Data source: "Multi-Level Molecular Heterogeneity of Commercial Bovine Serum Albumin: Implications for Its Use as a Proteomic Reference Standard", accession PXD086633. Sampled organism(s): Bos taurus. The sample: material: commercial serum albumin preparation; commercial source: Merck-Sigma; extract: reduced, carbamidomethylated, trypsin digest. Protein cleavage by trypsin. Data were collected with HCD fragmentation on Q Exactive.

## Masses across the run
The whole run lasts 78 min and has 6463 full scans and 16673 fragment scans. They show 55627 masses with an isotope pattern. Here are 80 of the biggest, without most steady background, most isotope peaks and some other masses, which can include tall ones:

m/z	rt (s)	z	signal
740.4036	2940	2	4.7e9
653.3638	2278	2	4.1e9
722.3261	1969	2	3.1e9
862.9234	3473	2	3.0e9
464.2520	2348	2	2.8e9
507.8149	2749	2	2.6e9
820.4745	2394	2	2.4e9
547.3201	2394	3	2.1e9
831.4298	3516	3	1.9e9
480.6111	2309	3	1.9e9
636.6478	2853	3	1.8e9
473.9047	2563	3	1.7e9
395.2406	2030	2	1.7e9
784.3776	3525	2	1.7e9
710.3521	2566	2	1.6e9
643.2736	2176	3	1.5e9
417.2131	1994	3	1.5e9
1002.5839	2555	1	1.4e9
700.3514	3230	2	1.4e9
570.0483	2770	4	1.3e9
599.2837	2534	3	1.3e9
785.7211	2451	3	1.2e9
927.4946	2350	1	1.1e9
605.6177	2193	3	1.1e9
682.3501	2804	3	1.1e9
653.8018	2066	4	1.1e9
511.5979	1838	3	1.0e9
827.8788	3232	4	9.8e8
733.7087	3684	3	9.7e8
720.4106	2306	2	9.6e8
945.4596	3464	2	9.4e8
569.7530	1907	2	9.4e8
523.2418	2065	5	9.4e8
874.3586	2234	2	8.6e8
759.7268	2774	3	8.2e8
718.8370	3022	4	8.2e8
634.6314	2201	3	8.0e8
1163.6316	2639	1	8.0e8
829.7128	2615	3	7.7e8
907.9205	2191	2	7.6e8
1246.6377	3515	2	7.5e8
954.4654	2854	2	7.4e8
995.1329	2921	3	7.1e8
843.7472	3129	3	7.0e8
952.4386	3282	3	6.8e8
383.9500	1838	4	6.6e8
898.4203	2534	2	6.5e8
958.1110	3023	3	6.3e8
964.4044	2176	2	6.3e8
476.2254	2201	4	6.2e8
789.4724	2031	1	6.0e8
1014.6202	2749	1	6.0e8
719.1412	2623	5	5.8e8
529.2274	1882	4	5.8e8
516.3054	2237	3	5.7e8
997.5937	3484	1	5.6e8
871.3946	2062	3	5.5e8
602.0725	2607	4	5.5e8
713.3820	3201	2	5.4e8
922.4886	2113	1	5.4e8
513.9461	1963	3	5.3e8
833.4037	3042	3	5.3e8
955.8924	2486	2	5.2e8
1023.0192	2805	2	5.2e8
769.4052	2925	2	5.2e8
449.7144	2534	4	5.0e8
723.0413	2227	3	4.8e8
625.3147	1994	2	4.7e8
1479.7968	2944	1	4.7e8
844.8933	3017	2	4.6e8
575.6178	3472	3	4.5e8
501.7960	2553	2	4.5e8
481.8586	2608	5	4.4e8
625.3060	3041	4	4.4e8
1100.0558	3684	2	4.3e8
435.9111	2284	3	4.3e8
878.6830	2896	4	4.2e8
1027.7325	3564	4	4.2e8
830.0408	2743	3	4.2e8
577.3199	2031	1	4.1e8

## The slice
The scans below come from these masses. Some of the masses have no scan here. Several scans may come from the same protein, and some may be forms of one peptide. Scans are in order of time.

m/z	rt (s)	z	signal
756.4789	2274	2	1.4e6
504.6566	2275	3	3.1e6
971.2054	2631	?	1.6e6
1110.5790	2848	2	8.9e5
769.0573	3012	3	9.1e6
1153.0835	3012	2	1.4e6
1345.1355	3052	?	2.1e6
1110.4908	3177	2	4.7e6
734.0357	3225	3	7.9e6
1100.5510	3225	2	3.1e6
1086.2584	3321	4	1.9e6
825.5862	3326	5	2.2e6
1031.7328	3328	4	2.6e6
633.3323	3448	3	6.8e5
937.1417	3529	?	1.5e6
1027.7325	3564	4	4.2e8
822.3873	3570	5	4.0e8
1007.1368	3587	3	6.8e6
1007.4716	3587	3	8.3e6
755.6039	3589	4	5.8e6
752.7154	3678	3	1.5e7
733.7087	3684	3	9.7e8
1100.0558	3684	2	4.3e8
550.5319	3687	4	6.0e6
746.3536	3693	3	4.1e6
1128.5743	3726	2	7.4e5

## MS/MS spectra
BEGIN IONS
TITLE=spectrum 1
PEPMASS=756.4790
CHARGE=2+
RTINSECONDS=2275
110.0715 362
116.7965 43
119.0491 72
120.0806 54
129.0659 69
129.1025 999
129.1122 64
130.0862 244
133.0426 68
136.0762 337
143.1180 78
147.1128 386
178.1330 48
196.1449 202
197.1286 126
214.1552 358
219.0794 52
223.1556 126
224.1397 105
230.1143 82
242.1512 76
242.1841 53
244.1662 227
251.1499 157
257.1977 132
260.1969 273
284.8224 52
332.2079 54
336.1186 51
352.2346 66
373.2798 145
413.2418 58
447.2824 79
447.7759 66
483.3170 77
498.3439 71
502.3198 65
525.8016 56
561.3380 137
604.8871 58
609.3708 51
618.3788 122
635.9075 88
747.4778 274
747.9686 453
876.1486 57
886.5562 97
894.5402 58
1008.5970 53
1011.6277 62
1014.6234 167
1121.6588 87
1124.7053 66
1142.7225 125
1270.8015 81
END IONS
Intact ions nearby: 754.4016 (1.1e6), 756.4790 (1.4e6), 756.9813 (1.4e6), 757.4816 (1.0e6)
Marked peaks: 147.11: y1 +K | 260.20: y2 +L | 373.28: y3 +L | 502.32: y4 +E | 886.56: y8 | 1014.62: y9 +Q | 1142.72: y10 +K | 1270.80: y11 +K | 635.91: y11 2+ | 242.15: b2 +QI | 498.34: b4 +KK | 129.10: y1-H2O | 130.09: y1-NH3 | 242.18: y2-H2O | 1124.71: y10-H2O | 224.14: b2-H2O | 352.23: b3-H2O | 609.37: b5-NH3 | 894.54: b8-NH3 | 447.28: b8-H2O 2+ | 447.78: b8-NH3 2+ | 1121.66: b10-H2O | 561.34: b10-H2O 2+ | 618.38: b11-NH3 2+ | 214.16: a2 | 747.48: prec-H2O 2+ | 747.97: prec-NH3 2+ | 230.11: internal QT | 257.20: internal KK | 413.24: internal ALVE
Peptide: QIKKQTALVELLK
Chance of being right: 0.99
Other contenders: none
Source protein: Albumin (ALB, P02769)

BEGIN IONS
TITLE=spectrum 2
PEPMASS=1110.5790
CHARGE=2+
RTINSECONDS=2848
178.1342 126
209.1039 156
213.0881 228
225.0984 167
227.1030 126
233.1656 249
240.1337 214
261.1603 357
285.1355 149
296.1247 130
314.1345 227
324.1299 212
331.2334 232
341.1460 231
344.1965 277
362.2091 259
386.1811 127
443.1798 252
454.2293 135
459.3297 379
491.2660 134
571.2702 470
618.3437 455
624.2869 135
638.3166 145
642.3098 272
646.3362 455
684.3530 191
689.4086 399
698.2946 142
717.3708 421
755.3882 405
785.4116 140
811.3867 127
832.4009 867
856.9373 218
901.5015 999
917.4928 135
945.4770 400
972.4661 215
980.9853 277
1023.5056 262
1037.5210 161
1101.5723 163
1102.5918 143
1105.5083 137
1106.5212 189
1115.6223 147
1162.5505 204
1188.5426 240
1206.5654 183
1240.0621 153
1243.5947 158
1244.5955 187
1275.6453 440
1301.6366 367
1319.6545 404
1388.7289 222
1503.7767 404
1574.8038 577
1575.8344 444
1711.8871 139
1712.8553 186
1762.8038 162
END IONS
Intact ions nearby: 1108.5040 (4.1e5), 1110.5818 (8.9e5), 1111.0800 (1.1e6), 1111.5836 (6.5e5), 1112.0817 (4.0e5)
Marked peaks: 1275.65: y11 | 1388.73: y12 +I | 1503.78: y13 +D | 1574.80: y14 +A | 1711.89: y15 +H | 261.16: b2 +LF | 362.21: b3 +T | 646.34: b5 +FH | 717.37: b6 +A | 832.40: b7 +D | 945.48: b8 +I | 980.99: b17 2+ | 1037.52: b18 2+ +I | 344.20: b3-H2O | 491.27: b4-H2O | 1244.60: b11-H2O | 972.47: b17-NH3 2+ | 233.17: a2 | 618.34: a5 | 917.49: a8 | 1101.57: prec-H2O 2+ | 296.12: internal PDT-H2O | 314.13: internal PDT | 324.13: internal HAD | 386.18: internal TFH | 443.18: internal PDTE | 571.27: internal PDTEK
Peptide: LFTFHADICTLPDTEKQIK
Chance of being right: 0.99
Other contenders: none
Source protein: Albumin (ALB, P02769)

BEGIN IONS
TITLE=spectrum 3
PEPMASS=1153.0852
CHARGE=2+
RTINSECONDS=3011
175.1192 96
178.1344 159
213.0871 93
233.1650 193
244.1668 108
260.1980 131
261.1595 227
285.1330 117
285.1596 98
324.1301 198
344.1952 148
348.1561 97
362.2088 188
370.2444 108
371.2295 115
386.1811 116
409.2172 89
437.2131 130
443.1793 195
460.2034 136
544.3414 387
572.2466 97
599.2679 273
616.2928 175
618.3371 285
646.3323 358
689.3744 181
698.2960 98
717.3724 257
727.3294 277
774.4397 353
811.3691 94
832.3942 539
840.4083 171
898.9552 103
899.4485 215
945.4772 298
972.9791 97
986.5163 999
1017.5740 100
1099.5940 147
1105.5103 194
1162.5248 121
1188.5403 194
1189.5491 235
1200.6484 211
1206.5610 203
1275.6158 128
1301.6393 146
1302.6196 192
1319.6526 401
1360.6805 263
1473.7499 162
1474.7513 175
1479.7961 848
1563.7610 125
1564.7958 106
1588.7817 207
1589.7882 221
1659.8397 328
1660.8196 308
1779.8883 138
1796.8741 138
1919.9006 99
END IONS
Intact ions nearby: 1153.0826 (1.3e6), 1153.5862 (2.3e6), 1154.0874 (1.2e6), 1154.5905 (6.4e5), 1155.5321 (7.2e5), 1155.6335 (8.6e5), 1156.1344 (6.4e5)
Against scan 2, the neutral mass is about 85.01 Da heavier. The peaks in common include that scan's b2, b3, b5, b6, b7 and b8. Moved by the same mass: that scan's y11 to 1360.68, y12 to 1473.75, y13 to 1588.78, y14 to 1659.84, y15 to 1796.87.
Marked peaks: 260.20: y2 +IK | 544.34: y4 +K[Formyl]Q | 774.44: y6 +TE | 986.52: y8 +PD | 1099.59: y9 +L | 1200.65: y10 +T | 1360.68: y11 +C[Carbamidomethyl] | 1473.75: y12 +I | 1588.78: y13 +D | 1659.84: y14 +A | 1796.87: y15 +H | 898.96: y15 2+ | 261.16: b2 +LF | 362.21: b3 +T | 646.33: b5 +FH | 717.37: b6 +A | 832.39: b7 +D | 945.48: b8 +I | 1105.51: b9 +C[Carbamidomethyl] | 1206.56: b10 +T | 1319.65: b11 +L | 370.24: y3-H2O | 371.23: y3-NH3 | 1779.89: y15-NH3 | 344.20: b3-H2O | 1188.54: b10-H2O | 1301.64: b11-H2O | 233.17: a2 | 618.34: a5 | 689.37: a6 | 213.09: internal PD | 285.13: internal FH | 324.13: internal HAD | 386.18: internal TFH | 437.21: internal HADI | 443.18: internal PDTE | 599.27: internal PDTEK[Formyl] | 727.33: internal PDTEK[Formyl]Q | 1189.55: b10-H2O isotope | 1474.75: y12 isotope | 1589.79: y13 isotope
Peptide: LFTFHADIC[Carbamidomethyl]TLPDTEK[Formyl]QIK
Chance of being right: 0.90
Other contenders: none
Source protein: Albumin (ALB, P02769)

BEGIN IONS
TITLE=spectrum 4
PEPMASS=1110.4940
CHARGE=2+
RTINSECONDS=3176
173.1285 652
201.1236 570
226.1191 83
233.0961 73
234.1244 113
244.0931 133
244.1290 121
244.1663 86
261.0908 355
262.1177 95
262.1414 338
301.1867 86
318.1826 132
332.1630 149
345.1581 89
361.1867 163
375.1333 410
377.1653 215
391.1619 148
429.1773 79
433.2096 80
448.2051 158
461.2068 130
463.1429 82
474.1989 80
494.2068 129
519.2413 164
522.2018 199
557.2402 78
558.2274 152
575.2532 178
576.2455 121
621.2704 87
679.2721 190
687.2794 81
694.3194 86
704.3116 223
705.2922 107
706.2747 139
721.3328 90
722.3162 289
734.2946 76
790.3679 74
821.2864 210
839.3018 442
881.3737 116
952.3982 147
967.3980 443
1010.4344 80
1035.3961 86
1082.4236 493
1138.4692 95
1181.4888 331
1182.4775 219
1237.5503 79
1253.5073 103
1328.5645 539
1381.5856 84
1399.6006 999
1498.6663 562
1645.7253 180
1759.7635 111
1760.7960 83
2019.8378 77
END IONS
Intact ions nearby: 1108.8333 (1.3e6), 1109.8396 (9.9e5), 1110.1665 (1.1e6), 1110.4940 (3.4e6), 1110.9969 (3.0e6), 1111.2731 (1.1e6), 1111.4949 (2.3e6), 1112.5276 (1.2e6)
Marked peaks: 262.14: y2 +DK | 377.17: y3 +D | 448.21: y4 +A | 519.24: y5 +A | 679.27: y6 +C[Carbamidomethyl] | 839.30: y7 +C[Carbamidomethyl] | 967.40: y8 +K | 1082.42: y9 +D | 1181.49: y10 +V | 1328.56: y11 +F | 1399.60: y12 +A | 1498.67: y13 +V | 1645.73: y14 +F | 1759.76: y15 +N | 2019.84: y17 +ME | 1010.43: y17 2+ | 201.12: b2 +TV | 332.16: b3 +M | 461.21: b4 +E | 575.25: b5 +N | 722.32: b6 +F | 244.13: y2-H2O | 821.29: y7-H2O | 1381.59: y12-H2O | 557.24: b5-H2O | 558.23: b5-NH3 | 704.31: b6-H2O | 705.29: b6-NH3 | 173.13: a2 | 433.21: a4 | 694.32: a6 | 233.10: internal ME-CO | 234.12: internal NF-CO | 244.09: internal EN | 261.09: internal ME | 262.12: internal NF | 318.18: internal FVA | 361.19: internal NFV | 375.13: internal MEN | 391.16: internal ENF | 463.14: internal C[Carbamidomethyl]C[Carbamidomethyl]AA | 474.20: internal VMEN | 522.20: internal MENF
Peptide: TVMENFVAFVDKC[Carbamidomethyl]C[Carbamidomethyl]AADDK
Chance of being right: 0.99
Other contenders: none
Source protein: Albumin (ALB, P02769)

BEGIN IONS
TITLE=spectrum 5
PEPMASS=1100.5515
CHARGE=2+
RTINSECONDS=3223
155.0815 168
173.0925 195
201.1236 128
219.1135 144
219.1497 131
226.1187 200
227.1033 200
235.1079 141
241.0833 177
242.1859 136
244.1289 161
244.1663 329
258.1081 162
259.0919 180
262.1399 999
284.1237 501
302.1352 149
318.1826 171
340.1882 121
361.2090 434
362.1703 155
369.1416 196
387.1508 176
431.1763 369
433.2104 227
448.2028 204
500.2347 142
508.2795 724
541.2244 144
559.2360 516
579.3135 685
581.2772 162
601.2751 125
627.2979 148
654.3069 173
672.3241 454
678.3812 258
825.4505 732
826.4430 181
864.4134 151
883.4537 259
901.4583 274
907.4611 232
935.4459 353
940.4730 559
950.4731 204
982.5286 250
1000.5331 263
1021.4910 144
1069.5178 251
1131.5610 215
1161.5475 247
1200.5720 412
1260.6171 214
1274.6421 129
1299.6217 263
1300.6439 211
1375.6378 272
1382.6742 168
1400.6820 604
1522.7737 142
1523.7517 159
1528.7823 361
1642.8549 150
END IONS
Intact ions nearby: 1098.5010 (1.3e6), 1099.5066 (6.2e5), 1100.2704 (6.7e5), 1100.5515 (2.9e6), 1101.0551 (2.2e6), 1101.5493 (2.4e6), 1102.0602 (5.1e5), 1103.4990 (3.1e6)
Marked peaks: 262.14: y2 +DK | 361.21: y3 +V | 508.28: y4 +F | 579.31: y5 +A | 678.38: y6 +V | 825.45: y7 +F | 940.47: y8 +N[Deamidated] | 1069.52: y9 +E | 1200.57: y10 +M | 1299.62: y11 +V | 1400.68: y12 +T | 1528.78: y13 +K | 173.09: b2 +AT | 302.14: b3 +E | 431.18: b4 +E | 559.24: b5 +Q | 672.32: b6 +L | 901.46: b8 +KT | 1000.53: b9 +V | 1131.56: b10 +M | 1260.62: b11 +E | 1375.64: b12 +N[Deamidated] | 244.13: y2-H2O | 1382.67: y12-H2O | 155.08: b2-H2O | 284.12: b3-H2O | 541.22: b5-H2O | 654.31: b6-H2O | 883.45: b8-H2O | 982.53: b9-H2O | 201.12: internal TV | 219.11: internal AF | 241.08: internal EE-H2O | 242.19: internal LK | 258.11: internal EQ | 259.09: internal EE | 318.18: internal FVA | 362.17: internal N[Deamidated]FV | 369.14: internal EEQ-H2O | 387.15: internal EEQ | 433.21: internal N[Deamidated]FVA | 500.23: internal EEQL
Peptide: ATEEQLKTVMEN[Deamidated]FVAFVDK
Chance of being right: 0.99
Other contenders: none
Source protein: Albumin (ALB, P02769)

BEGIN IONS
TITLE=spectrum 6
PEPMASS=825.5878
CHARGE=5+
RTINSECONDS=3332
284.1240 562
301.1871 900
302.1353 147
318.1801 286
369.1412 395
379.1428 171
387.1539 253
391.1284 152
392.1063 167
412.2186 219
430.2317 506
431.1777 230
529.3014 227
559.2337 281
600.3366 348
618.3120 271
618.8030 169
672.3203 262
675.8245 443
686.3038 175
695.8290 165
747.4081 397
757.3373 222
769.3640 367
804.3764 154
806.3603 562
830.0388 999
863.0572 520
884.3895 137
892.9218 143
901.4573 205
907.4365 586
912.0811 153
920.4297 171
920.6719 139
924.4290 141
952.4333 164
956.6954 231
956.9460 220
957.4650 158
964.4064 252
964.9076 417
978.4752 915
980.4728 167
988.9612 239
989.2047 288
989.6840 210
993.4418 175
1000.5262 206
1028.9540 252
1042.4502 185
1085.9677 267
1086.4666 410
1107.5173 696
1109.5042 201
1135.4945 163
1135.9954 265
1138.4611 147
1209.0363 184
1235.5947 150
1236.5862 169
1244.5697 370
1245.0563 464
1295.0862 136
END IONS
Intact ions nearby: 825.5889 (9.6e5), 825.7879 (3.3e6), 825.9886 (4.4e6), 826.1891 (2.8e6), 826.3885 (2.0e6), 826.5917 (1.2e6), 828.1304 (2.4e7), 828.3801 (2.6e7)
Against scan 5, this peptide measures about 1923.81 Da heavier. The peaks in common include scan 5's b3, b4, b5, b6, b8 and b9.
Marked peaks: 301.19: y3 +GPK | 430.23: y4 +E | 529.30: y5 +V | 600.34: y6 +A | 747.41: y7 +F | 907.44: y8 +C[Carbamidomethyl] | 978.48: y9 +A | 1107.52: y10 +E | 1235.59: y11 +K | 618.31: y11 2+ | 675.82: y12 2+ +D | 804.38: y15 2+ +AAD | 884.39: y16 2+ +C[Carbamidomethyl] | 964.41: y17 2+ +C[Carbamidomethyl] | 1085.97: y19 2+ +DK | 1135.49: y20 2+ +V | 757.34: y20 3+ | 1209.04: y21 2+ +F | 806.36: y21 3+ | 1244.57: y22 2+ +A | 830.04: y22 3+ | 863.06: y23 3+ +V | 912.08: y24 3+ +F | 302.14: b3 +ATE | 431.18: b4 +E | 559.23: b5 +Q | 672.32: b6 +L | 901.46: b8 +KT | 1000.53: b9 +V | 695.83: b12 2+ +M[Oxidation]EN | 769.36: b13 2+ +F | 412.22: y4-H2O | 284.12: b3-H2O | 318.18: internal FVA | 369.14: internal EEQ-H2O | 379.14: internal AC[Carbamidomethyl]F | 387.15: internal EEQ | 391.13: internal M[Oxidation]EN | 392.11: internal C[Carbamidomethyl]C[Carbamidomethyl]A | 964.91: y17 2+ isotope | 1086.47: y19 2+ isotope | 1136.00: y20 2+ isotope
Peptide: ATEEQLKTVM[Oxidation]ENFVAFVDKC[Carbamidomethyl]C[Carbamidomethyl]AADDKEAC[Carbamidomethyl]FAVEGPK
Chance of being right: 0.99
Other contenders: none
Source protein: Albumin (ALB, P02769)

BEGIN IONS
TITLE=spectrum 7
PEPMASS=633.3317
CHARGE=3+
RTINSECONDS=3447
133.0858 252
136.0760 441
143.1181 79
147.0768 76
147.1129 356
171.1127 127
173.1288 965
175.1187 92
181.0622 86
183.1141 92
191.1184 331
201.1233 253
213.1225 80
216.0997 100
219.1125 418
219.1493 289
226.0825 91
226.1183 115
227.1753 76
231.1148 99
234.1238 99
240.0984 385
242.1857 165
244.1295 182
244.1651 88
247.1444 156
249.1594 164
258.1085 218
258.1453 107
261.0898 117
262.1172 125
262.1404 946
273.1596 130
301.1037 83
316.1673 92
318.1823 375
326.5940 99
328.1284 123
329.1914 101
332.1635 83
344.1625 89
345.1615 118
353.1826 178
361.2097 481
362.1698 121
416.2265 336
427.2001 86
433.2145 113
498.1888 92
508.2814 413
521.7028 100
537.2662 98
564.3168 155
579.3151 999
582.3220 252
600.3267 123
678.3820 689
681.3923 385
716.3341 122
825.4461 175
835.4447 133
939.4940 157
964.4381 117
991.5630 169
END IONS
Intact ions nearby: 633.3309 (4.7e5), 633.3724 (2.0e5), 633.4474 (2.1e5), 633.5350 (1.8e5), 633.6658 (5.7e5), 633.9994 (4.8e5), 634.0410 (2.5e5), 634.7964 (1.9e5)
Relative to scan 5, this peptide measures about 302.12 Da lighter. Recurring here: that scan's y2, y3, y4, y5, y6 and y7.
Marked peaks: 147.11: y1 +K | 262.14: y2 +D | 361.21: y3 +V | 508.28: y4 +F | 579.32: y5 +A | 678.38: y6 +V | 825.45: y7 +F | 939.49: y8 +N | 258.11: b2 +EQ | 537.27: b9 2+ | 244.13: y2-H2O | 240.10: b2-H2O | 353.18: b3-H2O | 582.32: b5-H2O | 681.39: b6-H2O | 143.12: internal VA-CO | 171.11: internal VA | 173.13: internal TV-CO | 183.11: internal TV-H2O | 191.12: internal AF-CO | 201.12: internal TV | 219.11: internal AF | 219.15: internal FV-CO | 231.11: internal VM | 234.12: internal NF-CO | 242.19: internal LK | 247.14: internal FV | 261.09: internal ME | 262.12: internal NF | 318.18: internal FVA | 332.16: internal TVM | 362.17: internal FVD
Peptide: EQLKTVMENFVAFVDK
Chance of being right: 0.99
Other contenders: none
Source protein: Albumin (ALB, P02769)

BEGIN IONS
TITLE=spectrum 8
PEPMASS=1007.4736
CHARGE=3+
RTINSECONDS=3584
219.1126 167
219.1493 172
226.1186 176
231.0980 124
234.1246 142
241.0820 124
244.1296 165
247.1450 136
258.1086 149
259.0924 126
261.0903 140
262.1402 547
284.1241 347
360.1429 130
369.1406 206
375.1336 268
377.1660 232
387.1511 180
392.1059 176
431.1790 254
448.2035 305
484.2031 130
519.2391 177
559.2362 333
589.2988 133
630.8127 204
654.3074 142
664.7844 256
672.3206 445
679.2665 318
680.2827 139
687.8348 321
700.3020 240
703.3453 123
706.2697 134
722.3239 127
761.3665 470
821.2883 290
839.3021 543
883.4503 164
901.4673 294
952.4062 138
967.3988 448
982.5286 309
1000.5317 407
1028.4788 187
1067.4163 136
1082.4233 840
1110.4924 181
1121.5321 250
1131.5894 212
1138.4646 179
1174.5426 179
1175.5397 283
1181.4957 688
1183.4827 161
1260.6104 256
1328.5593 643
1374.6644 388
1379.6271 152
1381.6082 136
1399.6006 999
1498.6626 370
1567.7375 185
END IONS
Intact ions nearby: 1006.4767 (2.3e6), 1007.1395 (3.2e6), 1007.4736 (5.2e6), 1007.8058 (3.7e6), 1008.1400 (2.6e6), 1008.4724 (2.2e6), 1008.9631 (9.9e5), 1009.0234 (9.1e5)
Marked peaks: 262.14: y2 +DK | 377.17: y3 +D | 448.20: y4 +A | 519.24: y5 +A | 679.27: y6 +C[Carbamidomethyl] | 839.30: y7 +C[Carbamidomethyl] | 967.40: y8 +K | 484.20: y8 2+ | 1082.42: y9 +D | 1181.50: y10 +V | 1328.56: y11 +F | 664.78: y11 2+ | 1399.60: y12 +A | 700.30: y12 2+ | 1498.66: y13 +V | 1110.49: y19 2+ | 1174.54: y20 2+ +K | 431.18: b4 | 559.24: b5 +Q | 672.32: b6 +L | 901.47: b8 +KT | 1000.53: b9 +V | 1260.61: b11 +ME | 630.81: b11 2+ | 1374.66: b12 +N | 687.83: b12 2+ | 761.37: b13 2+ +F | 1379.63: b24 2+ | 244.13: y2-H2O | 360.14: y3-NH3 | 821.29: y7-H2O | 284.12: b3-H2O | 654.31: b6-H2O | 883.45: b8-H2O | 982.53: b9-H2O | 219.11: internal AF | 219.15: internal FV-CO | 231.10: internal TE | 241.08: internal EE-H2O | 247.15: internal FV | 258.11: internal EQ | 259.09: internal EE | 261.09: internal ME | 369.14: internal EEQ-H2O | 375.13: internal MEN | 387.15: internal EEQ | 392.11: internal C[Carbamidomethyl]C[Carbamidomethyl]A
Peptide: ATEEQLKTVMENFVAFVDKC[Carbamidomethyl]C[Carbamidomethyl]AADDK selected as M+1
Chance of being right: 0.99
Other contenders: none
Source protein: Albumin (ALB, P02769)

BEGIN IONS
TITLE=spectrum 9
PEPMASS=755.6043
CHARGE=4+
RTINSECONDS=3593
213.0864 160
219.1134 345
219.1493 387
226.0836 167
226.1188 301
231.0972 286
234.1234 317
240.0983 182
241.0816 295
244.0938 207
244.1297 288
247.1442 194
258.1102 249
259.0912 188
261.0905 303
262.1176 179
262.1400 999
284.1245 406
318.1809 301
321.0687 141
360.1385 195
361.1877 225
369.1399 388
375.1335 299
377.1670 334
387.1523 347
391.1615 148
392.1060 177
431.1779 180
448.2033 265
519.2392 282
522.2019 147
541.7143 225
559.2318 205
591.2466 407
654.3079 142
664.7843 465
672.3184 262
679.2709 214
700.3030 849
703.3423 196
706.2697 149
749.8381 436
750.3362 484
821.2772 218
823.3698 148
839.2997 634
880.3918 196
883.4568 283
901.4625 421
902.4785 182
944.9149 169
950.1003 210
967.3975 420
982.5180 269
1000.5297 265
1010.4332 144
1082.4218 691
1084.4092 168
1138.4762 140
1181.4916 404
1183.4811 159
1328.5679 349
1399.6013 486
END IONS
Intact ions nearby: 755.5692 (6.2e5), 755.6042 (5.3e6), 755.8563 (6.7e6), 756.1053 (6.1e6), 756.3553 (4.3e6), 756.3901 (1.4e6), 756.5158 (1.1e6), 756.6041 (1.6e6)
Compared with scan 4, this peptide measures about 799.41 Da heavier. Recurring here: scan 4's y6, y7, y8, y9, y10, y11, y12 and y17 2+. Shifted by that mass: that scan's b2 to 1000.53 (b9 here).
Marked peaks: 262.14: y2 +DK | 377.17: y3 +D | 448.20: y4 +A | 519.24: y5 +A | 679.27: y6 +C[Carbamidomethyl] | 839.30: y7 +C[Carbamidomethyl] | 967.40: y8 +K | 1082.42: y9 +D | 541.71: y9 2+ | 1181.49: y10 +V | 591.25: y10 2+ | 1328.57: y11 +F | 664.78: y11 2+ | 1399.60: y12 +A | 700.30: y12 2+ | 749.84: y13 2+ +V | 823.37: y14 2+ +F | 880.39: y15 2+ +N | 944.91: y16 2+ +E | 1010.43: y17 2+ +M | 431.18: b4 | 559.23: b5 +Q | 672.32: b6 +L | 901.46: b8 +KT | 1000.53: b9 +V | 244.13: y2-H2O | 360.14: y3-NH3 | 284.12: b3-H2O | 654.31: b6-H2O | 883.46: b8-H2O | 982.52: b9-H2O | 213.09: internal TE-H2O | 219.11: internal AF | 219.15: internal FV-CO | 226.08: internal EN-H2O | 231.10: internal TE | 234.12: internal NF-CO | 240.10: internal EQ-H2O | 241.08: internal EE-H2O | 244.09: internal EN | 247.14: internal FV | 258.11: internal EQ | 259.09: internal EE | 261.09: internal ME | 262.12: internal NF | 318.18: internal FVA | 321.07: internal C[Carbamidomethyl]C[Carbamidomethyl] | 361.19: internal NFV | 369.14: internal EEQ-H2O | 375.13: internal MEN | 387.15: internal EEQ | 391.16: internal ENF | 392.11: internal C[Carbamidomethyl]C[Carbamidomethyl]A | 522.20: internal MENF | 750.34: y13 2+ isotope
Peptide: ATEEQLKTVMENFVAFVDKC[Carbamidomethyl]C[Carbamidomethyl]AADDK
Chance of being right: 0.99
Other contenders: none
Source protein: Albumin (ALB, P02769)

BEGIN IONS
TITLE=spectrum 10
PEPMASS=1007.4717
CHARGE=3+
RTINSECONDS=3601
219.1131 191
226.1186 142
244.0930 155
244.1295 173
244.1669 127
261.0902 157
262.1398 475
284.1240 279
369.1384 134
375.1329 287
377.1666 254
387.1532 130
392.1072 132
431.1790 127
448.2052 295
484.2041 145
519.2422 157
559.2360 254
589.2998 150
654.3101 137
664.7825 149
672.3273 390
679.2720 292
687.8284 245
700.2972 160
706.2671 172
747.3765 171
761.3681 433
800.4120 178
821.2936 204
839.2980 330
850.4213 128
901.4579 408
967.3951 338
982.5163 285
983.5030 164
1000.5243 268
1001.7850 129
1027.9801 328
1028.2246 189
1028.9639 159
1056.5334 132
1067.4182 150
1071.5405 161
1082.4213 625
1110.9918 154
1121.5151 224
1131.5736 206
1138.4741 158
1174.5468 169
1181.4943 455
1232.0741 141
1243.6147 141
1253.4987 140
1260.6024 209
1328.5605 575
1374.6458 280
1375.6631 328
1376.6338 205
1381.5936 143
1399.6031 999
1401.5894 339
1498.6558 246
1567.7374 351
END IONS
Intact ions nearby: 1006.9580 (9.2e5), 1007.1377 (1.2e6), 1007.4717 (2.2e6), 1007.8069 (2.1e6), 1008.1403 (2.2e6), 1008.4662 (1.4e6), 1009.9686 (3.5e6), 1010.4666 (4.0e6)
Marked peaks: 262.14: y2 +DK | 377.17: y3 +D | 448.21: y4 +A | 519.24: y5 +A | 679.27: y6 +C[Carbamidomethyl] | 839.30: y7 +C[Carbamidomethyl] | 967.40: y8 +K | 484.20: y8 2+ | 1082.42: y9 +D | 1181.49: y10 +V | 1328.56: y11 +F | 664.78: y11 2+ | 1399.60: y12 +A | 700.30: y12 2+ | 1498.66: y13 +V | 1174.55: y20 2+ | 431.18: b4 | 559.24: b5 +Q | 672.33: b6 +L | 800.41: b7 +K | 901.46: b8 +T | 1000.52: b9 +V | 1131.57: b10 +M | 1260.60: b11 +E | 1374.65: b12 +N | 687.83: b12 2+ | 761.37: b13 2+ +F | 244.13: y2-H2O | 821.29: y7-H2O | 1381.59: y12-H2O | 284.12: b3-H2O | 654.31: b6-H2O | 982.52: b9-H2O | 983.50: b9-NH3 | 219.11: internal AF | 244.09: internal EN | 261.09: internal ME | 369.14: internal EEQ-H2O | 375.13: internal MEN | 387.15: internal EEQ | 392.11: internal C[Carbamidomethyl]C[Carbamidomethyl]A
Peptide: ATEEQLKTVMENFVAFVDKC[Carbamidomethyl]C[Carbamidomethyl]AADDK selected as M+1
Chance of being right: 0.99
Other contenders: none
Source protein: Albumin (ALB, P02769)

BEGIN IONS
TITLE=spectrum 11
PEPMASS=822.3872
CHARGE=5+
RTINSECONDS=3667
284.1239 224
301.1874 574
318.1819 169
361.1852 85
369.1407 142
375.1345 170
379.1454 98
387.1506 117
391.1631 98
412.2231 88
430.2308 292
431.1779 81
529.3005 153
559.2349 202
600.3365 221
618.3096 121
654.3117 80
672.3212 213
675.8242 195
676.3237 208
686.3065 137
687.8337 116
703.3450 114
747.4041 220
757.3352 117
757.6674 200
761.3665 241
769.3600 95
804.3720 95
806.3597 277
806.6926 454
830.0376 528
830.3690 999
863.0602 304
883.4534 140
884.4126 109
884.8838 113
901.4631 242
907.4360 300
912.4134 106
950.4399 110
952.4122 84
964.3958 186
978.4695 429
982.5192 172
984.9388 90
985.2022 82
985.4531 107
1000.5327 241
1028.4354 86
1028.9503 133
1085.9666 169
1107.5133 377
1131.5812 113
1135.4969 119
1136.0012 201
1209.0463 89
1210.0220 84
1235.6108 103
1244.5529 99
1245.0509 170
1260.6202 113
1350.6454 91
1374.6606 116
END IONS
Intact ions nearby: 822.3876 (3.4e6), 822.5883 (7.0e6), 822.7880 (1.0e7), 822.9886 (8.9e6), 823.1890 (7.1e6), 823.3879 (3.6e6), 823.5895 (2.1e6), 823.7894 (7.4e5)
Against scan 6, this peptide measures about 16.00 Da lighter. Recurring here: scan 6's y17 2+, y19 2+, y20 2+, y20 3+, y21 3+, y22 2+, y22 3+ and y23 3+. Shifted by that mass, divided by the ion's charge: scan 6's b12 2+ to 687.83, b13 2+ to 761.37.
Marked peaks: 301.19: y3 +GPK | 430.23: y4 +E | 529.30: y5 +V | 600.34: y6 +A | 747.40: y7 +F | 907.44: y8 +C[Carbamidomethyl] | 978.47: y9 +A | 1107.51: y10 +E | 1235.61: y11 +K | 618.31: y11 2+ | 1350.65: y12 +D | 675.82: y12 2+ | 804.37: y15 2+ +AAD | 964.40: y17 2+ +C[Carbamidomethyl]C[Carbamidomethyl] | 1085.97: y19 2+ +DK | 1135.50: y20 2+ +V | 757.34: y20 3+ | 806.36: y21 3+ +F | 1244.55: y22 2+ +A | 830.04: y22 3+ | 863.06: y23 3+ +V | 431.18: b4 | 559.23: b5 +Q | 672.32: b6 +L | 901.46: b8 +KT | 1000.53: b9 +V | 1131.58: b10 +M | 1260.62: b11 +E | 1374.66: b12 +N | 687.83: b12 2+ | 761.37: b13 2+ +F | 412.22: y4-H2O | 284.12: b3-H2O | 654.31: b6-H2O | 883.45: b8-H2O | 982.52: b9-H2O | 318.18: internal FVA | 361.19: internal NFV | 369.14: internal EEQ-H2O | 375.13: internal MEN | 379.15: internal AC[Carbamidomethyl]F | 387.15: internal EEQ | 391.16: internal ENF | 676.32: y12 2+ isotope | 757.67: y20 3+ isotope | 806.69: y21 3+ isotope | 830.37: y22 3+ isotope | 1136.00: y20 2+ isotope | 1245.05: y22 2+ isotope
Peptide: ATEEQLKTVMENFVAFVDKC[Carbamidomethyl]C[Carbamidomethyl]AADDKEAC[Carbamidomethyl]FAVEGPK
Chance of being right: 0.99
Other contenders: none
Source protein: Albumin (ALB, P02769)

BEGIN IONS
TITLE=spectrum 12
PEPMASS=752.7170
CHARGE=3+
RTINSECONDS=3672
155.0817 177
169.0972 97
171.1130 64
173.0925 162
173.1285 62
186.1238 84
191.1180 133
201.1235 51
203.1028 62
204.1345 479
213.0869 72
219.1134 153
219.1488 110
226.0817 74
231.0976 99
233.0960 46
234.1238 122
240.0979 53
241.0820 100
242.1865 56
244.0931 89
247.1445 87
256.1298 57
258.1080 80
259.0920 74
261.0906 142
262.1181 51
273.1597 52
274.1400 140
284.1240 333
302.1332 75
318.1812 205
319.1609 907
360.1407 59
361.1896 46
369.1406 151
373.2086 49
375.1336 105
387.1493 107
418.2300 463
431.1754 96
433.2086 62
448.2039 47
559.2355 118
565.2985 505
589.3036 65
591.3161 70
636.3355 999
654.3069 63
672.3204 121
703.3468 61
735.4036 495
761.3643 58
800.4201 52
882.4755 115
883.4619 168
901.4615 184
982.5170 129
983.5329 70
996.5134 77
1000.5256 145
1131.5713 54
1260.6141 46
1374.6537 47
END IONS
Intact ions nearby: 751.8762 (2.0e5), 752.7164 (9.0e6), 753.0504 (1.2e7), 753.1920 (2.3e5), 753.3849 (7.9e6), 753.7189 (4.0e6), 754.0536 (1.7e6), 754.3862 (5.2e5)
Against scan 5, the neutral mass is about 56.04 Da heavier. Shared peaks include scan 5's b3, b4, b5, b6, b8, b9, b10 and b11. Shifted by that mass: scan 5's y8 to 996.51.
Marked peaks: 204.13: y1 +K[Carbamidomethyl] | 319.16: y2 +D | 418.23: y3 +V | 565.30: y4 +F | 636.34: y5 +A | 735.40: y6 +V | 882.48: y7 +F | 996.51: y8 +N | 173.09: b2 +AT | 302.13: b3 +E | 431.18: b4 +E | 559.24: b5 +Q | 672.32: b6 +L | 800.42: b7 +K | 901.46: b8 +T | 1000.53: b9 +V | 1131.57: b10 +M | 1260.61: b11 +E | 1374.65: b12 +N | 761.36: b13 2+ +F | 186.12: y1-H2O | 155.08: b2-H2O | 284.12: b3-H2O | 654.31: b6-H2O | 982.52: b9-H2O | 274.14: a3 | 171.11: internal VA | 173.13: internal TV-CO | 191.12: internal AF-CO | 201.12: internal TV | 203.10: internal TE-CO | 213.09: internal TE-H2O | 219.11: internal AF | 219.15: internal FV-CO | 226.08: internal EN-H2O | 231.10: internal TE | 233.10: internal ME-CO | 234.12: internal NF-CO | 240.10: internal EQ-H2O | 241.08: internal EE-H2O | 242.19: internal LK | 244.09: internal EN | 247.14: internal FV | 258.11: internal EQ | 259.09: internal EE | 261.09: internal ME | 262.12: internal NF | 318.18: internal FVA | 360.14: internal TEE | 361.19: internal NFV | 369.14: internal EEQ-H2O | 375.13: internal MEN | 387.15: internal EEQ | 433.21: internal AFVD
Peptide: ATEEQLKTVMENFVAFVDK[Carbamidomethyl]
Chance of being right: 0.70
Other contenders: none of these 0.30
Source protein: Albumin (ALB, P02769), if the peptide is right

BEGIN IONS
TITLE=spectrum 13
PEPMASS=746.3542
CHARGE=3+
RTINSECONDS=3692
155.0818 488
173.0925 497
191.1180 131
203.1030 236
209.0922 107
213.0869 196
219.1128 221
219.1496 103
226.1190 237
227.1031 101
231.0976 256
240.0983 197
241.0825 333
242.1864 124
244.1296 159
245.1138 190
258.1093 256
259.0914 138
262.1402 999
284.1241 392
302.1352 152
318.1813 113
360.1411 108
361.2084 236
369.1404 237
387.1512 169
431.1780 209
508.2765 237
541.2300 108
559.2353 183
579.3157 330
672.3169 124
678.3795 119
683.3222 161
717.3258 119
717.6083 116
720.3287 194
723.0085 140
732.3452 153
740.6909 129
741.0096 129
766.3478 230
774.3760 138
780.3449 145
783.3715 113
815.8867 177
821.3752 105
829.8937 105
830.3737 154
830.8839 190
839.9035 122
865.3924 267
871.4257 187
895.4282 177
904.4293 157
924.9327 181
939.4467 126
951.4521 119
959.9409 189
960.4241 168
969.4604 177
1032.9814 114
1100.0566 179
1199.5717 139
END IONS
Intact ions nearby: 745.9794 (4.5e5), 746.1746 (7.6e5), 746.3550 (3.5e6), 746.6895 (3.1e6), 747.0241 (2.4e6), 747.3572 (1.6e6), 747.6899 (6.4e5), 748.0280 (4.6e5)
Against scan 5, this peptide measures about 36.95 Da heavier. Shared peaks include that scan's b4, b5, b6, y2, y3, y4, y5 and y6.
Marked peaks: 262.14: y2 +DK | 361.21: y3 +V | 508.28: y4 +F | 579.32: y5 +A | 678.38: y6 +V | 783.37: y13 2+ | 1032.98: y17 2+ | 173.09: b2 +AT | 302.14: b3 +E | 431.18: b4 +E | 559.24: b5 +Q | 672.32: b6 +L | 780.34: b13 2+ | 865.39: b15 2+ +VA | 244.13: y2-H2O | 245.11: y2-NH3 | 895.43: y15-NH3 2+ | 959.94: y16-NH3 2+ | 155.08: b2-H2O | 284.12: b3-H2O | 541.23: b5-H2O | 191.12: internal AF-CO | 203.10: internal TE-CO | 213.09: internal TE-H2O | 219.11: internal AF | 231.10: internal TE | 240.10: internal EQ-H2O | 241.08: internal EE-H2O | 242.19: internal LK | 258.11: internal EQ | 259.09: internal EE | 318.18: internal FVA | 360.14: internal TEE | 369.14: internal EEQ-H2O | 387.15: internal EEQ
Peptide: ATEEQLKTVMENFVAFVDK and a calcium ion in place of two protons (+37.947 Da), position not fixed by the fragments
Chance of being right: 0.90
Other contenders: none
Source protein: Albumin (ALB, P02769)

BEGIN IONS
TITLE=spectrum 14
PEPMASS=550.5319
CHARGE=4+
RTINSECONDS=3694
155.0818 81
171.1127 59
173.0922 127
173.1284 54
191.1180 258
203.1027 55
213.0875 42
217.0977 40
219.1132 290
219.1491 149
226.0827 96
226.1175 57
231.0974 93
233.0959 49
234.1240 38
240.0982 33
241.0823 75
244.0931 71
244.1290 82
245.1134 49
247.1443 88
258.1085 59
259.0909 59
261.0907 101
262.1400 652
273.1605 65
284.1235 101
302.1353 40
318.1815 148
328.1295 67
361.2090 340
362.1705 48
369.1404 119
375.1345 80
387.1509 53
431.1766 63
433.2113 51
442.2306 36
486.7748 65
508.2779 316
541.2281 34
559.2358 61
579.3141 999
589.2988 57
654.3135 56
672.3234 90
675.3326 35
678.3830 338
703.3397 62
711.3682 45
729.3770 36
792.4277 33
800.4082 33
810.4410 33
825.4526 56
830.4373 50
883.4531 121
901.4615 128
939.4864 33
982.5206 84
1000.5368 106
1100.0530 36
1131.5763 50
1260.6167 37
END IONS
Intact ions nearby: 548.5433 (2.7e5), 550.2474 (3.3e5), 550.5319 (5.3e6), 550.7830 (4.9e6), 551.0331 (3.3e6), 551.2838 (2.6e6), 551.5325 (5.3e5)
Relative to scan 5, this peptide measures about 0.99 Da lighter. Recurring here: scan 5's b10, b11, y2, y3, y4, y5, y6 and y7. Moved by the same mass: scan 5's y8 to 939.49.
Marked peaks: 262.14: y2 +DK | 361.21: y3 +V | 508.28: y4 +F | 579.31: y5 +A | 678.38: y6 +V | 825.45: y7 +F | 939.49: y8 +N | 173.09: b2 +AT | 302.14: b3 +E | 431.18: b4 +E | 559.24: b5 +Q | 672.32: b6 +L | 800.41: b7 +K | 901.46: b8 +T | 1000.54: b9 +V | 1131.58: b10 +M | 1260.62: b11 +E | 244.13: y2-H2O | 245.11: y2-NH3 | 155.08: b2-H2O | 284.12: b3-H2O | 541.23: b5-H2O | 654.31: b6-H2O | 883.45: b8-H2O | 442.23: b8-H2O 2+ | 982.52: b9-H2O | 1100.05: prec 2+ | 171.11: internal VA | 191.12: internal AF-CO | 203.10: internal TE-CO | 213.09: internal TE-H2O | 219.11: internal AF | 219.15: internal FV-CO | 226.08: internal EN-H2O | 231.10: internal TE | 233.10: internal ME-CO | 240.10: internal EQ-H2O | 241.08: internal EE-H2O | 244.09: internal EN | 247.14: internal FV | 258.11: internal EQ | 259.09: internal EE | 261.09: internal ME | 318.18: internal FVA | 362.17: internal FVD | 369.14: internal EEQ-H2O | 375.13: internal MEN | 387.15: internal EEQ | 433.21: internal AFVD
Peptide: ATEEQLKTVMENFVAFVDK
Chance of being right: 0.99
Other contenders: none
Source protein: Albumin (ALB, P02769)

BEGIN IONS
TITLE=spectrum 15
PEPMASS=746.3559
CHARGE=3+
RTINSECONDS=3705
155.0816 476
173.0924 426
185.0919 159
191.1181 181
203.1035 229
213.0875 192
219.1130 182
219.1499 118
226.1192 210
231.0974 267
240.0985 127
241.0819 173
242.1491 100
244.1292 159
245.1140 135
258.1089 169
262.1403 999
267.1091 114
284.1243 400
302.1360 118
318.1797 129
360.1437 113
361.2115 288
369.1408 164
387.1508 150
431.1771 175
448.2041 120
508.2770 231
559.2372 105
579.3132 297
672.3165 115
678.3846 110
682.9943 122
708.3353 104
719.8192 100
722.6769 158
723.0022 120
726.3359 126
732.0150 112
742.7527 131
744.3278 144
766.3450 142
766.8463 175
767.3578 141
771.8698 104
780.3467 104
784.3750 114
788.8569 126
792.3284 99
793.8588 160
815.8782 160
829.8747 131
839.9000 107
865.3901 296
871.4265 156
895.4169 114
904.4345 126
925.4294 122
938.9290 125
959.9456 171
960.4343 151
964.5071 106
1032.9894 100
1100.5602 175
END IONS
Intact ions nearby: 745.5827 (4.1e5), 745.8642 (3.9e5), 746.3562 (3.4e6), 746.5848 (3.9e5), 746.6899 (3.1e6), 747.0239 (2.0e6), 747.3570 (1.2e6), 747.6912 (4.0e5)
Same precursor as scan 13 and at about the same time. Shared peaks include scan 13's b13 2+, b15 2+, y2, y3, y4, y5, y6 and y17 2+.
Marked peaks: 262.14: y2 +DK | 361.21: y3 +V | 508.28: y4 +F | 579.31: y5 +A | 678.38: y6 +V | 1032.99: y17 2+ | 722.68: y18 3+ +T | 173.09: b2 +AT | 302.14: b3 +E | 431.18: b4 +E | 559.24: b5 +Q | 672.32: b6 +L | 780.35: b13 2+ | 829.87: b14 2+ +V | 865.39: b15 2+ +A | 938.93: b16 2+ +F | 244.13: y2-H2O | 245.11: y2-NH3 | 895.42: y15-NH3 2+ | 959.95: y16-NH3 2+ | 155.08: b2-H2O | 284.12: b3-H2O | 191.12: internal AF-CO | 203.10: internal TE-CO | 213.09: internal TE-H2O | 219.11: internal AF | 231.10: internal TE | 240.10: internal EQ-H2O | 242.15: internal QL | 258.11: internal EQ | 318.18: internal FVA | 360.14: internal TEE | 369.14: internal EEQ-H2O | 387.15: internal EEQ
Peptide: ATEEQLKTVMENFVAFVDK with a calcium ion in place of two protons (+37.947 Da) (unlocalised)
Chance of being right: 0.90
Other contenders: none
Source protein: Albumin (ALB, P02769)

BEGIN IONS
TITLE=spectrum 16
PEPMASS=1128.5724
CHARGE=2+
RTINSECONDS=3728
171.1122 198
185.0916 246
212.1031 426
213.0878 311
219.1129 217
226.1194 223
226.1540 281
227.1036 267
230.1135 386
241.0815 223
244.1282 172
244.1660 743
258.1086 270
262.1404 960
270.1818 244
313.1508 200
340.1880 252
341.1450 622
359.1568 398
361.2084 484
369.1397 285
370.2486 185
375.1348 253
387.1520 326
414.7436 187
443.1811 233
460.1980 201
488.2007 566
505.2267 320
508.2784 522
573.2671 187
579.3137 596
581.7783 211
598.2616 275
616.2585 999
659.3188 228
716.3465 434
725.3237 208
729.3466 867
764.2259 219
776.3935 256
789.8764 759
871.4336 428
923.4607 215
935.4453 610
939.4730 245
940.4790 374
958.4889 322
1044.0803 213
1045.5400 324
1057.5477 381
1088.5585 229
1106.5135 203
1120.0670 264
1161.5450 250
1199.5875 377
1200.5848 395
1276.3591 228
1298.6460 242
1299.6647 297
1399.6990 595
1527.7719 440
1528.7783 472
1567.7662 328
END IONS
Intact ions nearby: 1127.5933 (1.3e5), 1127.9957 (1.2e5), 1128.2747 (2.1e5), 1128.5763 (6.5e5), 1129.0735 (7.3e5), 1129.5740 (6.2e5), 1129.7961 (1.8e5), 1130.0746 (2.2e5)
Against scan 14, this peptide measures about 57.03 Da heavier. The peaks in common include that scan's y2, y3, y4 and y5. Shifted by that mass: scan 14's b4 to 488.20, b5 to 616.26, b6 to 729.35, b8 to 958.49, b9 to 1057.55.
Marked peaks: 262.14: y2 +DK | 361.21: y3 +V | 508.28: y4 +F | 579.31: y5 +A | 1199.59: y10 | 1298.65: y11 +V | 1399.70: y12 +T | 1527.77: y13 +K | 230.11: b2 +[Carbamidomethyl]-AT | 359.16: b3 +E | 488.20: b4 +E | 616.26: b5 +Q | 729.35: b6 +L | 958.49: b8 +KT | 1057.55: b9 +V | 659.32: b11 2+ +ME | 716.35: b12 2+ +N | 789.88: b13 2+ +F | 244.13: y2-H2O | 212.10: b2-H2O | 341.15: b3-H2O | 940.48: b8-H2O | 939.47: b16-H2O 2+ | 1120.07: prec-NH3 2+ | 171.11: internal VA | 219.11: internal AF | 258.11: internal EQ | 369.14: internal EEQ-H2O | 370.25: internal QLK | 375.13: internal MEN | 387.15: internal EEQ | 1200.58: y10 isotope | 1528.78: y13 isotope
Peptide: [Carbamidomethyl]-ATEEQLKTVMENFVAFVDK
Chance of being right: 0.75
Other contenders: none of these 0.25
Source protein: Albumin (ALB, P02769), if the peptide is right

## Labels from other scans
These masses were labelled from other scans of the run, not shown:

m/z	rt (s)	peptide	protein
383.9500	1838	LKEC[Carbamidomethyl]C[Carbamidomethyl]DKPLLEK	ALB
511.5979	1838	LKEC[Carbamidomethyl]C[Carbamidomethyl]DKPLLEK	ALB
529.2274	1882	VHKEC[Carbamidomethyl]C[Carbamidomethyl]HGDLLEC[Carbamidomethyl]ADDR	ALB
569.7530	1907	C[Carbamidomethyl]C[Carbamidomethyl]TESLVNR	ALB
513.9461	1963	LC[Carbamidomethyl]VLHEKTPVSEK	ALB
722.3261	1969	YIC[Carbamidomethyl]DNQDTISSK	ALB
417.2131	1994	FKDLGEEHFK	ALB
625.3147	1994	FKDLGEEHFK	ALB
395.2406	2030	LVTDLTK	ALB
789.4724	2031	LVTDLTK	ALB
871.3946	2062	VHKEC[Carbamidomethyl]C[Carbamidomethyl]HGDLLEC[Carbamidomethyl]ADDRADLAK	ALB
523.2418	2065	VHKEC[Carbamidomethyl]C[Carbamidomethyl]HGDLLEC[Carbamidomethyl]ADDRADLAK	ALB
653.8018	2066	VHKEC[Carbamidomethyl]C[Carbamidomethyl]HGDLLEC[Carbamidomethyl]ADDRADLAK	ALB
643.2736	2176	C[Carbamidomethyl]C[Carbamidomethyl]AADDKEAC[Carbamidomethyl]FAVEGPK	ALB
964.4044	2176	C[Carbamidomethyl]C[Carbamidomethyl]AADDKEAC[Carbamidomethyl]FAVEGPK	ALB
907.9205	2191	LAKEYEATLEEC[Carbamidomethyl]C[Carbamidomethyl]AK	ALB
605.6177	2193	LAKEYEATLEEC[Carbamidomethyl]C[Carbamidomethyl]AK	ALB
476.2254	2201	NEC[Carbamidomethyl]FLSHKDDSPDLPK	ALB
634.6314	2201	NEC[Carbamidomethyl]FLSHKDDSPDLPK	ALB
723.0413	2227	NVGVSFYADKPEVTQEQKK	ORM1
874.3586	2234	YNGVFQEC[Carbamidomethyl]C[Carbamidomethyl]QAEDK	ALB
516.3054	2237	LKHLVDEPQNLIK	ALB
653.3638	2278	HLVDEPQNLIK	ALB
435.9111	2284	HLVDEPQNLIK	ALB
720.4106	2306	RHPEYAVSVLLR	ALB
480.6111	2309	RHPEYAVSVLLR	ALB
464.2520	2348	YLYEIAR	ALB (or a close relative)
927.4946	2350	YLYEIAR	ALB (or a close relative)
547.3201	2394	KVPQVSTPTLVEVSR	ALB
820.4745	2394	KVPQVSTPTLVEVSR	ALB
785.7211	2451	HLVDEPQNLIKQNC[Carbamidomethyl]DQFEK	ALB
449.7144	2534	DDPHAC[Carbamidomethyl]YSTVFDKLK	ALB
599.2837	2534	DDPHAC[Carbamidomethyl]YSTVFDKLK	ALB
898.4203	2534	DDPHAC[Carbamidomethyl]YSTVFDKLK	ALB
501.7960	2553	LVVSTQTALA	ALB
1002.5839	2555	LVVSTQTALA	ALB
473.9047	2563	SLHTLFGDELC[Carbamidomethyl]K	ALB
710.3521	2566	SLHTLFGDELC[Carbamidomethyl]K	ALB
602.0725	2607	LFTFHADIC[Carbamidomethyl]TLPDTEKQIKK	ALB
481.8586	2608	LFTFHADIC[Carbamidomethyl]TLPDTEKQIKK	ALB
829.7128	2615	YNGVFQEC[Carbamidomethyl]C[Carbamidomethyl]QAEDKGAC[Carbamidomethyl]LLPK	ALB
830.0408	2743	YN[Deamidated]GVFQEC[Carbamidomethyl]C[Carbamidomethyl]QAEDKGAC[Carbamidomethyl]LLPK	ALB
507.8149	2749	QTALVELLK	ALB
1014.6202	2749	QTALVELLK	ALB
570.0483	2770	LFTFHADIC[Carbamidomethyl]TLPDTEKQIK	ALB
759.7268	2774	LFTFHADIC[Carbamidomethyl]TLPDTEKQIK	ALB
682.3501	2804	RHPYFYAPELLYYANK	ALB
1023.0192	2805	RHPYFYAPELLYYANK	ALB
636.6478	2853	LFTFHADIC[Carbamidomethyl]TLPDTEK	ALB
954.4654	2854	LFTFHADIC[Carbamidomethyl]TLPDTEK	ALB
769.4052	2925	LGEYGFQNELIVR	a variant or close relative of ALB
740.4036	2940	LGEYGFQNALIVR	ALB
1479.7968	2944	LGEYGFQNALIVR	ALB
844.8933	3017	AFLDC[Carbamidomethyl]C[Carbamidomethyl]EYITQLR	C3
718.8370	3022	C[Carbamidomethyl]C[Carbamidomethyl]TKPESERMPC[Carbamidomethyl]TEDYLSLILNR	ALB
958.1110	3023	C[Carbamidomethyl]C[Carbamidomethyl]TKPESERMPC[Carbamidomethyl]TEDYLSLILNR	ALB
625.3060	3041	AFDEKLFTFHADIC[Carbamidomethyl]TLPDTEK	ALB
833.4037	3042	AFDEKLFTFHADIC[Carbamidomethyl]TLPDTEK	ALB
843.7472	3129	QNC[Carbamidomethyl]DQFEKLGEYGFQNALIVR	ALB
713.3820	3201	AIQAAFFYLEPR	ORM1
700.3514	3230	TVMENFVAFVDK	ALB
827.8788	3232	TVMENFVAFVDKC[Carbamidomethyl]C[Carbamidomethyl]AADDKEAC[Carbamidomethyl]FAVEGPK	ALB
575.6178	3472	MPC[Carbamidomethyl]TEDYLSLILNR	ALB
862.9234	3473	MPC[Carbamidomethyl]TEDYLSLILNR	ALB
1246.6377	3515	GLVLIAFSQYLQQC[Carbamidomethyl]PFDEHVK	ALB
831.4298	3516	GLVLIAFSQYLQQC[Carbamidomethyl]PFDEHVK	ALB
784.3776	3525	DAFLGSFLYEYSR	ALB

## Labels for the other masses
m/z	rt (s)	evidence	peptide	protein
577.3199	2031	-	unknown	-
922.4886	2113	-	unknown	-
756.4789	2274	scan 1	QIKKQTALVELLK	ALB
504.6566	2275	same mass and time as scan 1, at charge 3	QIKKQTALVELLK	ALB
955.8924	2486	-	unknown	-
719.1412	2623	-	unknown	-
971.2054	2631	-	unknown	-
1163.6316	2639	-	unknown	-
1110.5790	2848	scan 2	LFTFHADICTLPDTEKQIK	ALB
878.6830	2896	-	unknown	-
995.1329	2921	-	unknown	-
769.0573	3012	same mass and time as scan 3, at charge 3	LFTFHADIC[Carbamidomethyl]TLPDTEK[Formyl]QIK	ALB
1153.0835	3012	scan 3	LFTFHADIC[Carbamidomethyl]TLPDTEK[Formyl]QIK	ALB
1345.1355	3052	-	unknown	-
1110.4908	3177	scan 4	TVMENFVAFVDKC[Carbamidomethyl]C[Carbamidomethyl]AADDK	ALB
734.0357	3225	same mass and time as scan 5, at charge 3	ATEEQLKTVMEN[Deamidated]FVAFVDK	ALB
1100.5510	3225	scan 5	ATEEQLKTVMEN[Deamidated]FVAFVDK	ALB
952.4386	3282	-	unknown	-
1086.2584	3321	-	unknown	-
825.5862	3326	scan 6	ATEEQLKTVM[Oxidation]ENFVAFVDKC[Carbamidomethyl]C[Carbamidomethyl]AADDKEAC[Carbamidomethyl]FAVEGPK	ALB
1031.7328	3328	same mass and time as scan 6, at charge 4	ATEEQLKTVM[Oxidation]ENFVAFVDKC[Carbamidomethyl]C[Carbamidomethyl]AADDKEAC[Carbamidomethyl]FAVEGPK	ALB
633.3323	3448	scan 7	EQLKTVMENFVAFVDK	ALB
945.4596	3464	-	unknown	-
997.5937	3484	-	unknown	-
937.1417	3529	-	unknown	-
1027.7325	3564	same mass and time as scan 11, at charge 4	ATEEQLKTVMENFVAFVDKC[Carbamidomethyl]C[Carbamidomethyl]AADDKEAC[Carbamidomethyl]FAVEGPK	ALB
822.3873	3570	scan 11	ATEEQLKTVMENFVAFVDKC[Carbamidomethyl]C[Carbamidomethyl]AADDKEAC[Carbamidomethyl]FAVEGPK	ALB
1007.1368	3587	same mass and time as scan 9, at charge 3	ATEEQLKTVMENFVAFVDKC[Carbamidomethyl]C[Carbamidomethyl]AADDK	ALB
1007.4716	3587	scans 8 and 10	ATEEQLKTVMENFVAFVDKC[Carbamidomethyl]C[Carbamidomethyl]AADDK selected as M+1	ALB
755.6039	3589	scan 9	ATEEQLKTVMENFVAFVDKC[Carbamidomethyl]C[Carbamidomethyl]AADDK	ALB
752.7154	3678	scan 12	ATEEQLKTVMENFVAFVDK[Carbamidomethyl] (uncertain)	ALB, if the peptide is right
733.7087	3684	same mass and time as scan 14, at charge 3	ATEEQLKTVMENFVAFVDK	ALB
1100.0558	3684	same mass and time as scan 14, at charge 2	ATEEQLKTVMENFVAFVDK	ALB
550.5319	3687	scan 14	ATEEQLKTVMENFVAFVDK	ALB
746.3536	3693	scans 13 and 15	ATEEQLKTVMENFVAFVDK with a calcium ion in place of two protons (+37.947 Da); the site is not settled	ALB
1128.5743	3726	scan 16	[Carbamidomethyl]-ATEEQLKTVMENFVAFVDK (uncertain)	ALB, if the peptide is right

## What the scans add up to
- Scans 1, 2, 3, 4, 5, 6, 7, 8, 9, 10, 11, 13, 14 and 15: 7 peptides of Albumin (ALB, P02769). These scans cover residues 529-557 and 562-597 of its 607 residues. Scans 12 and 16 may belong here too.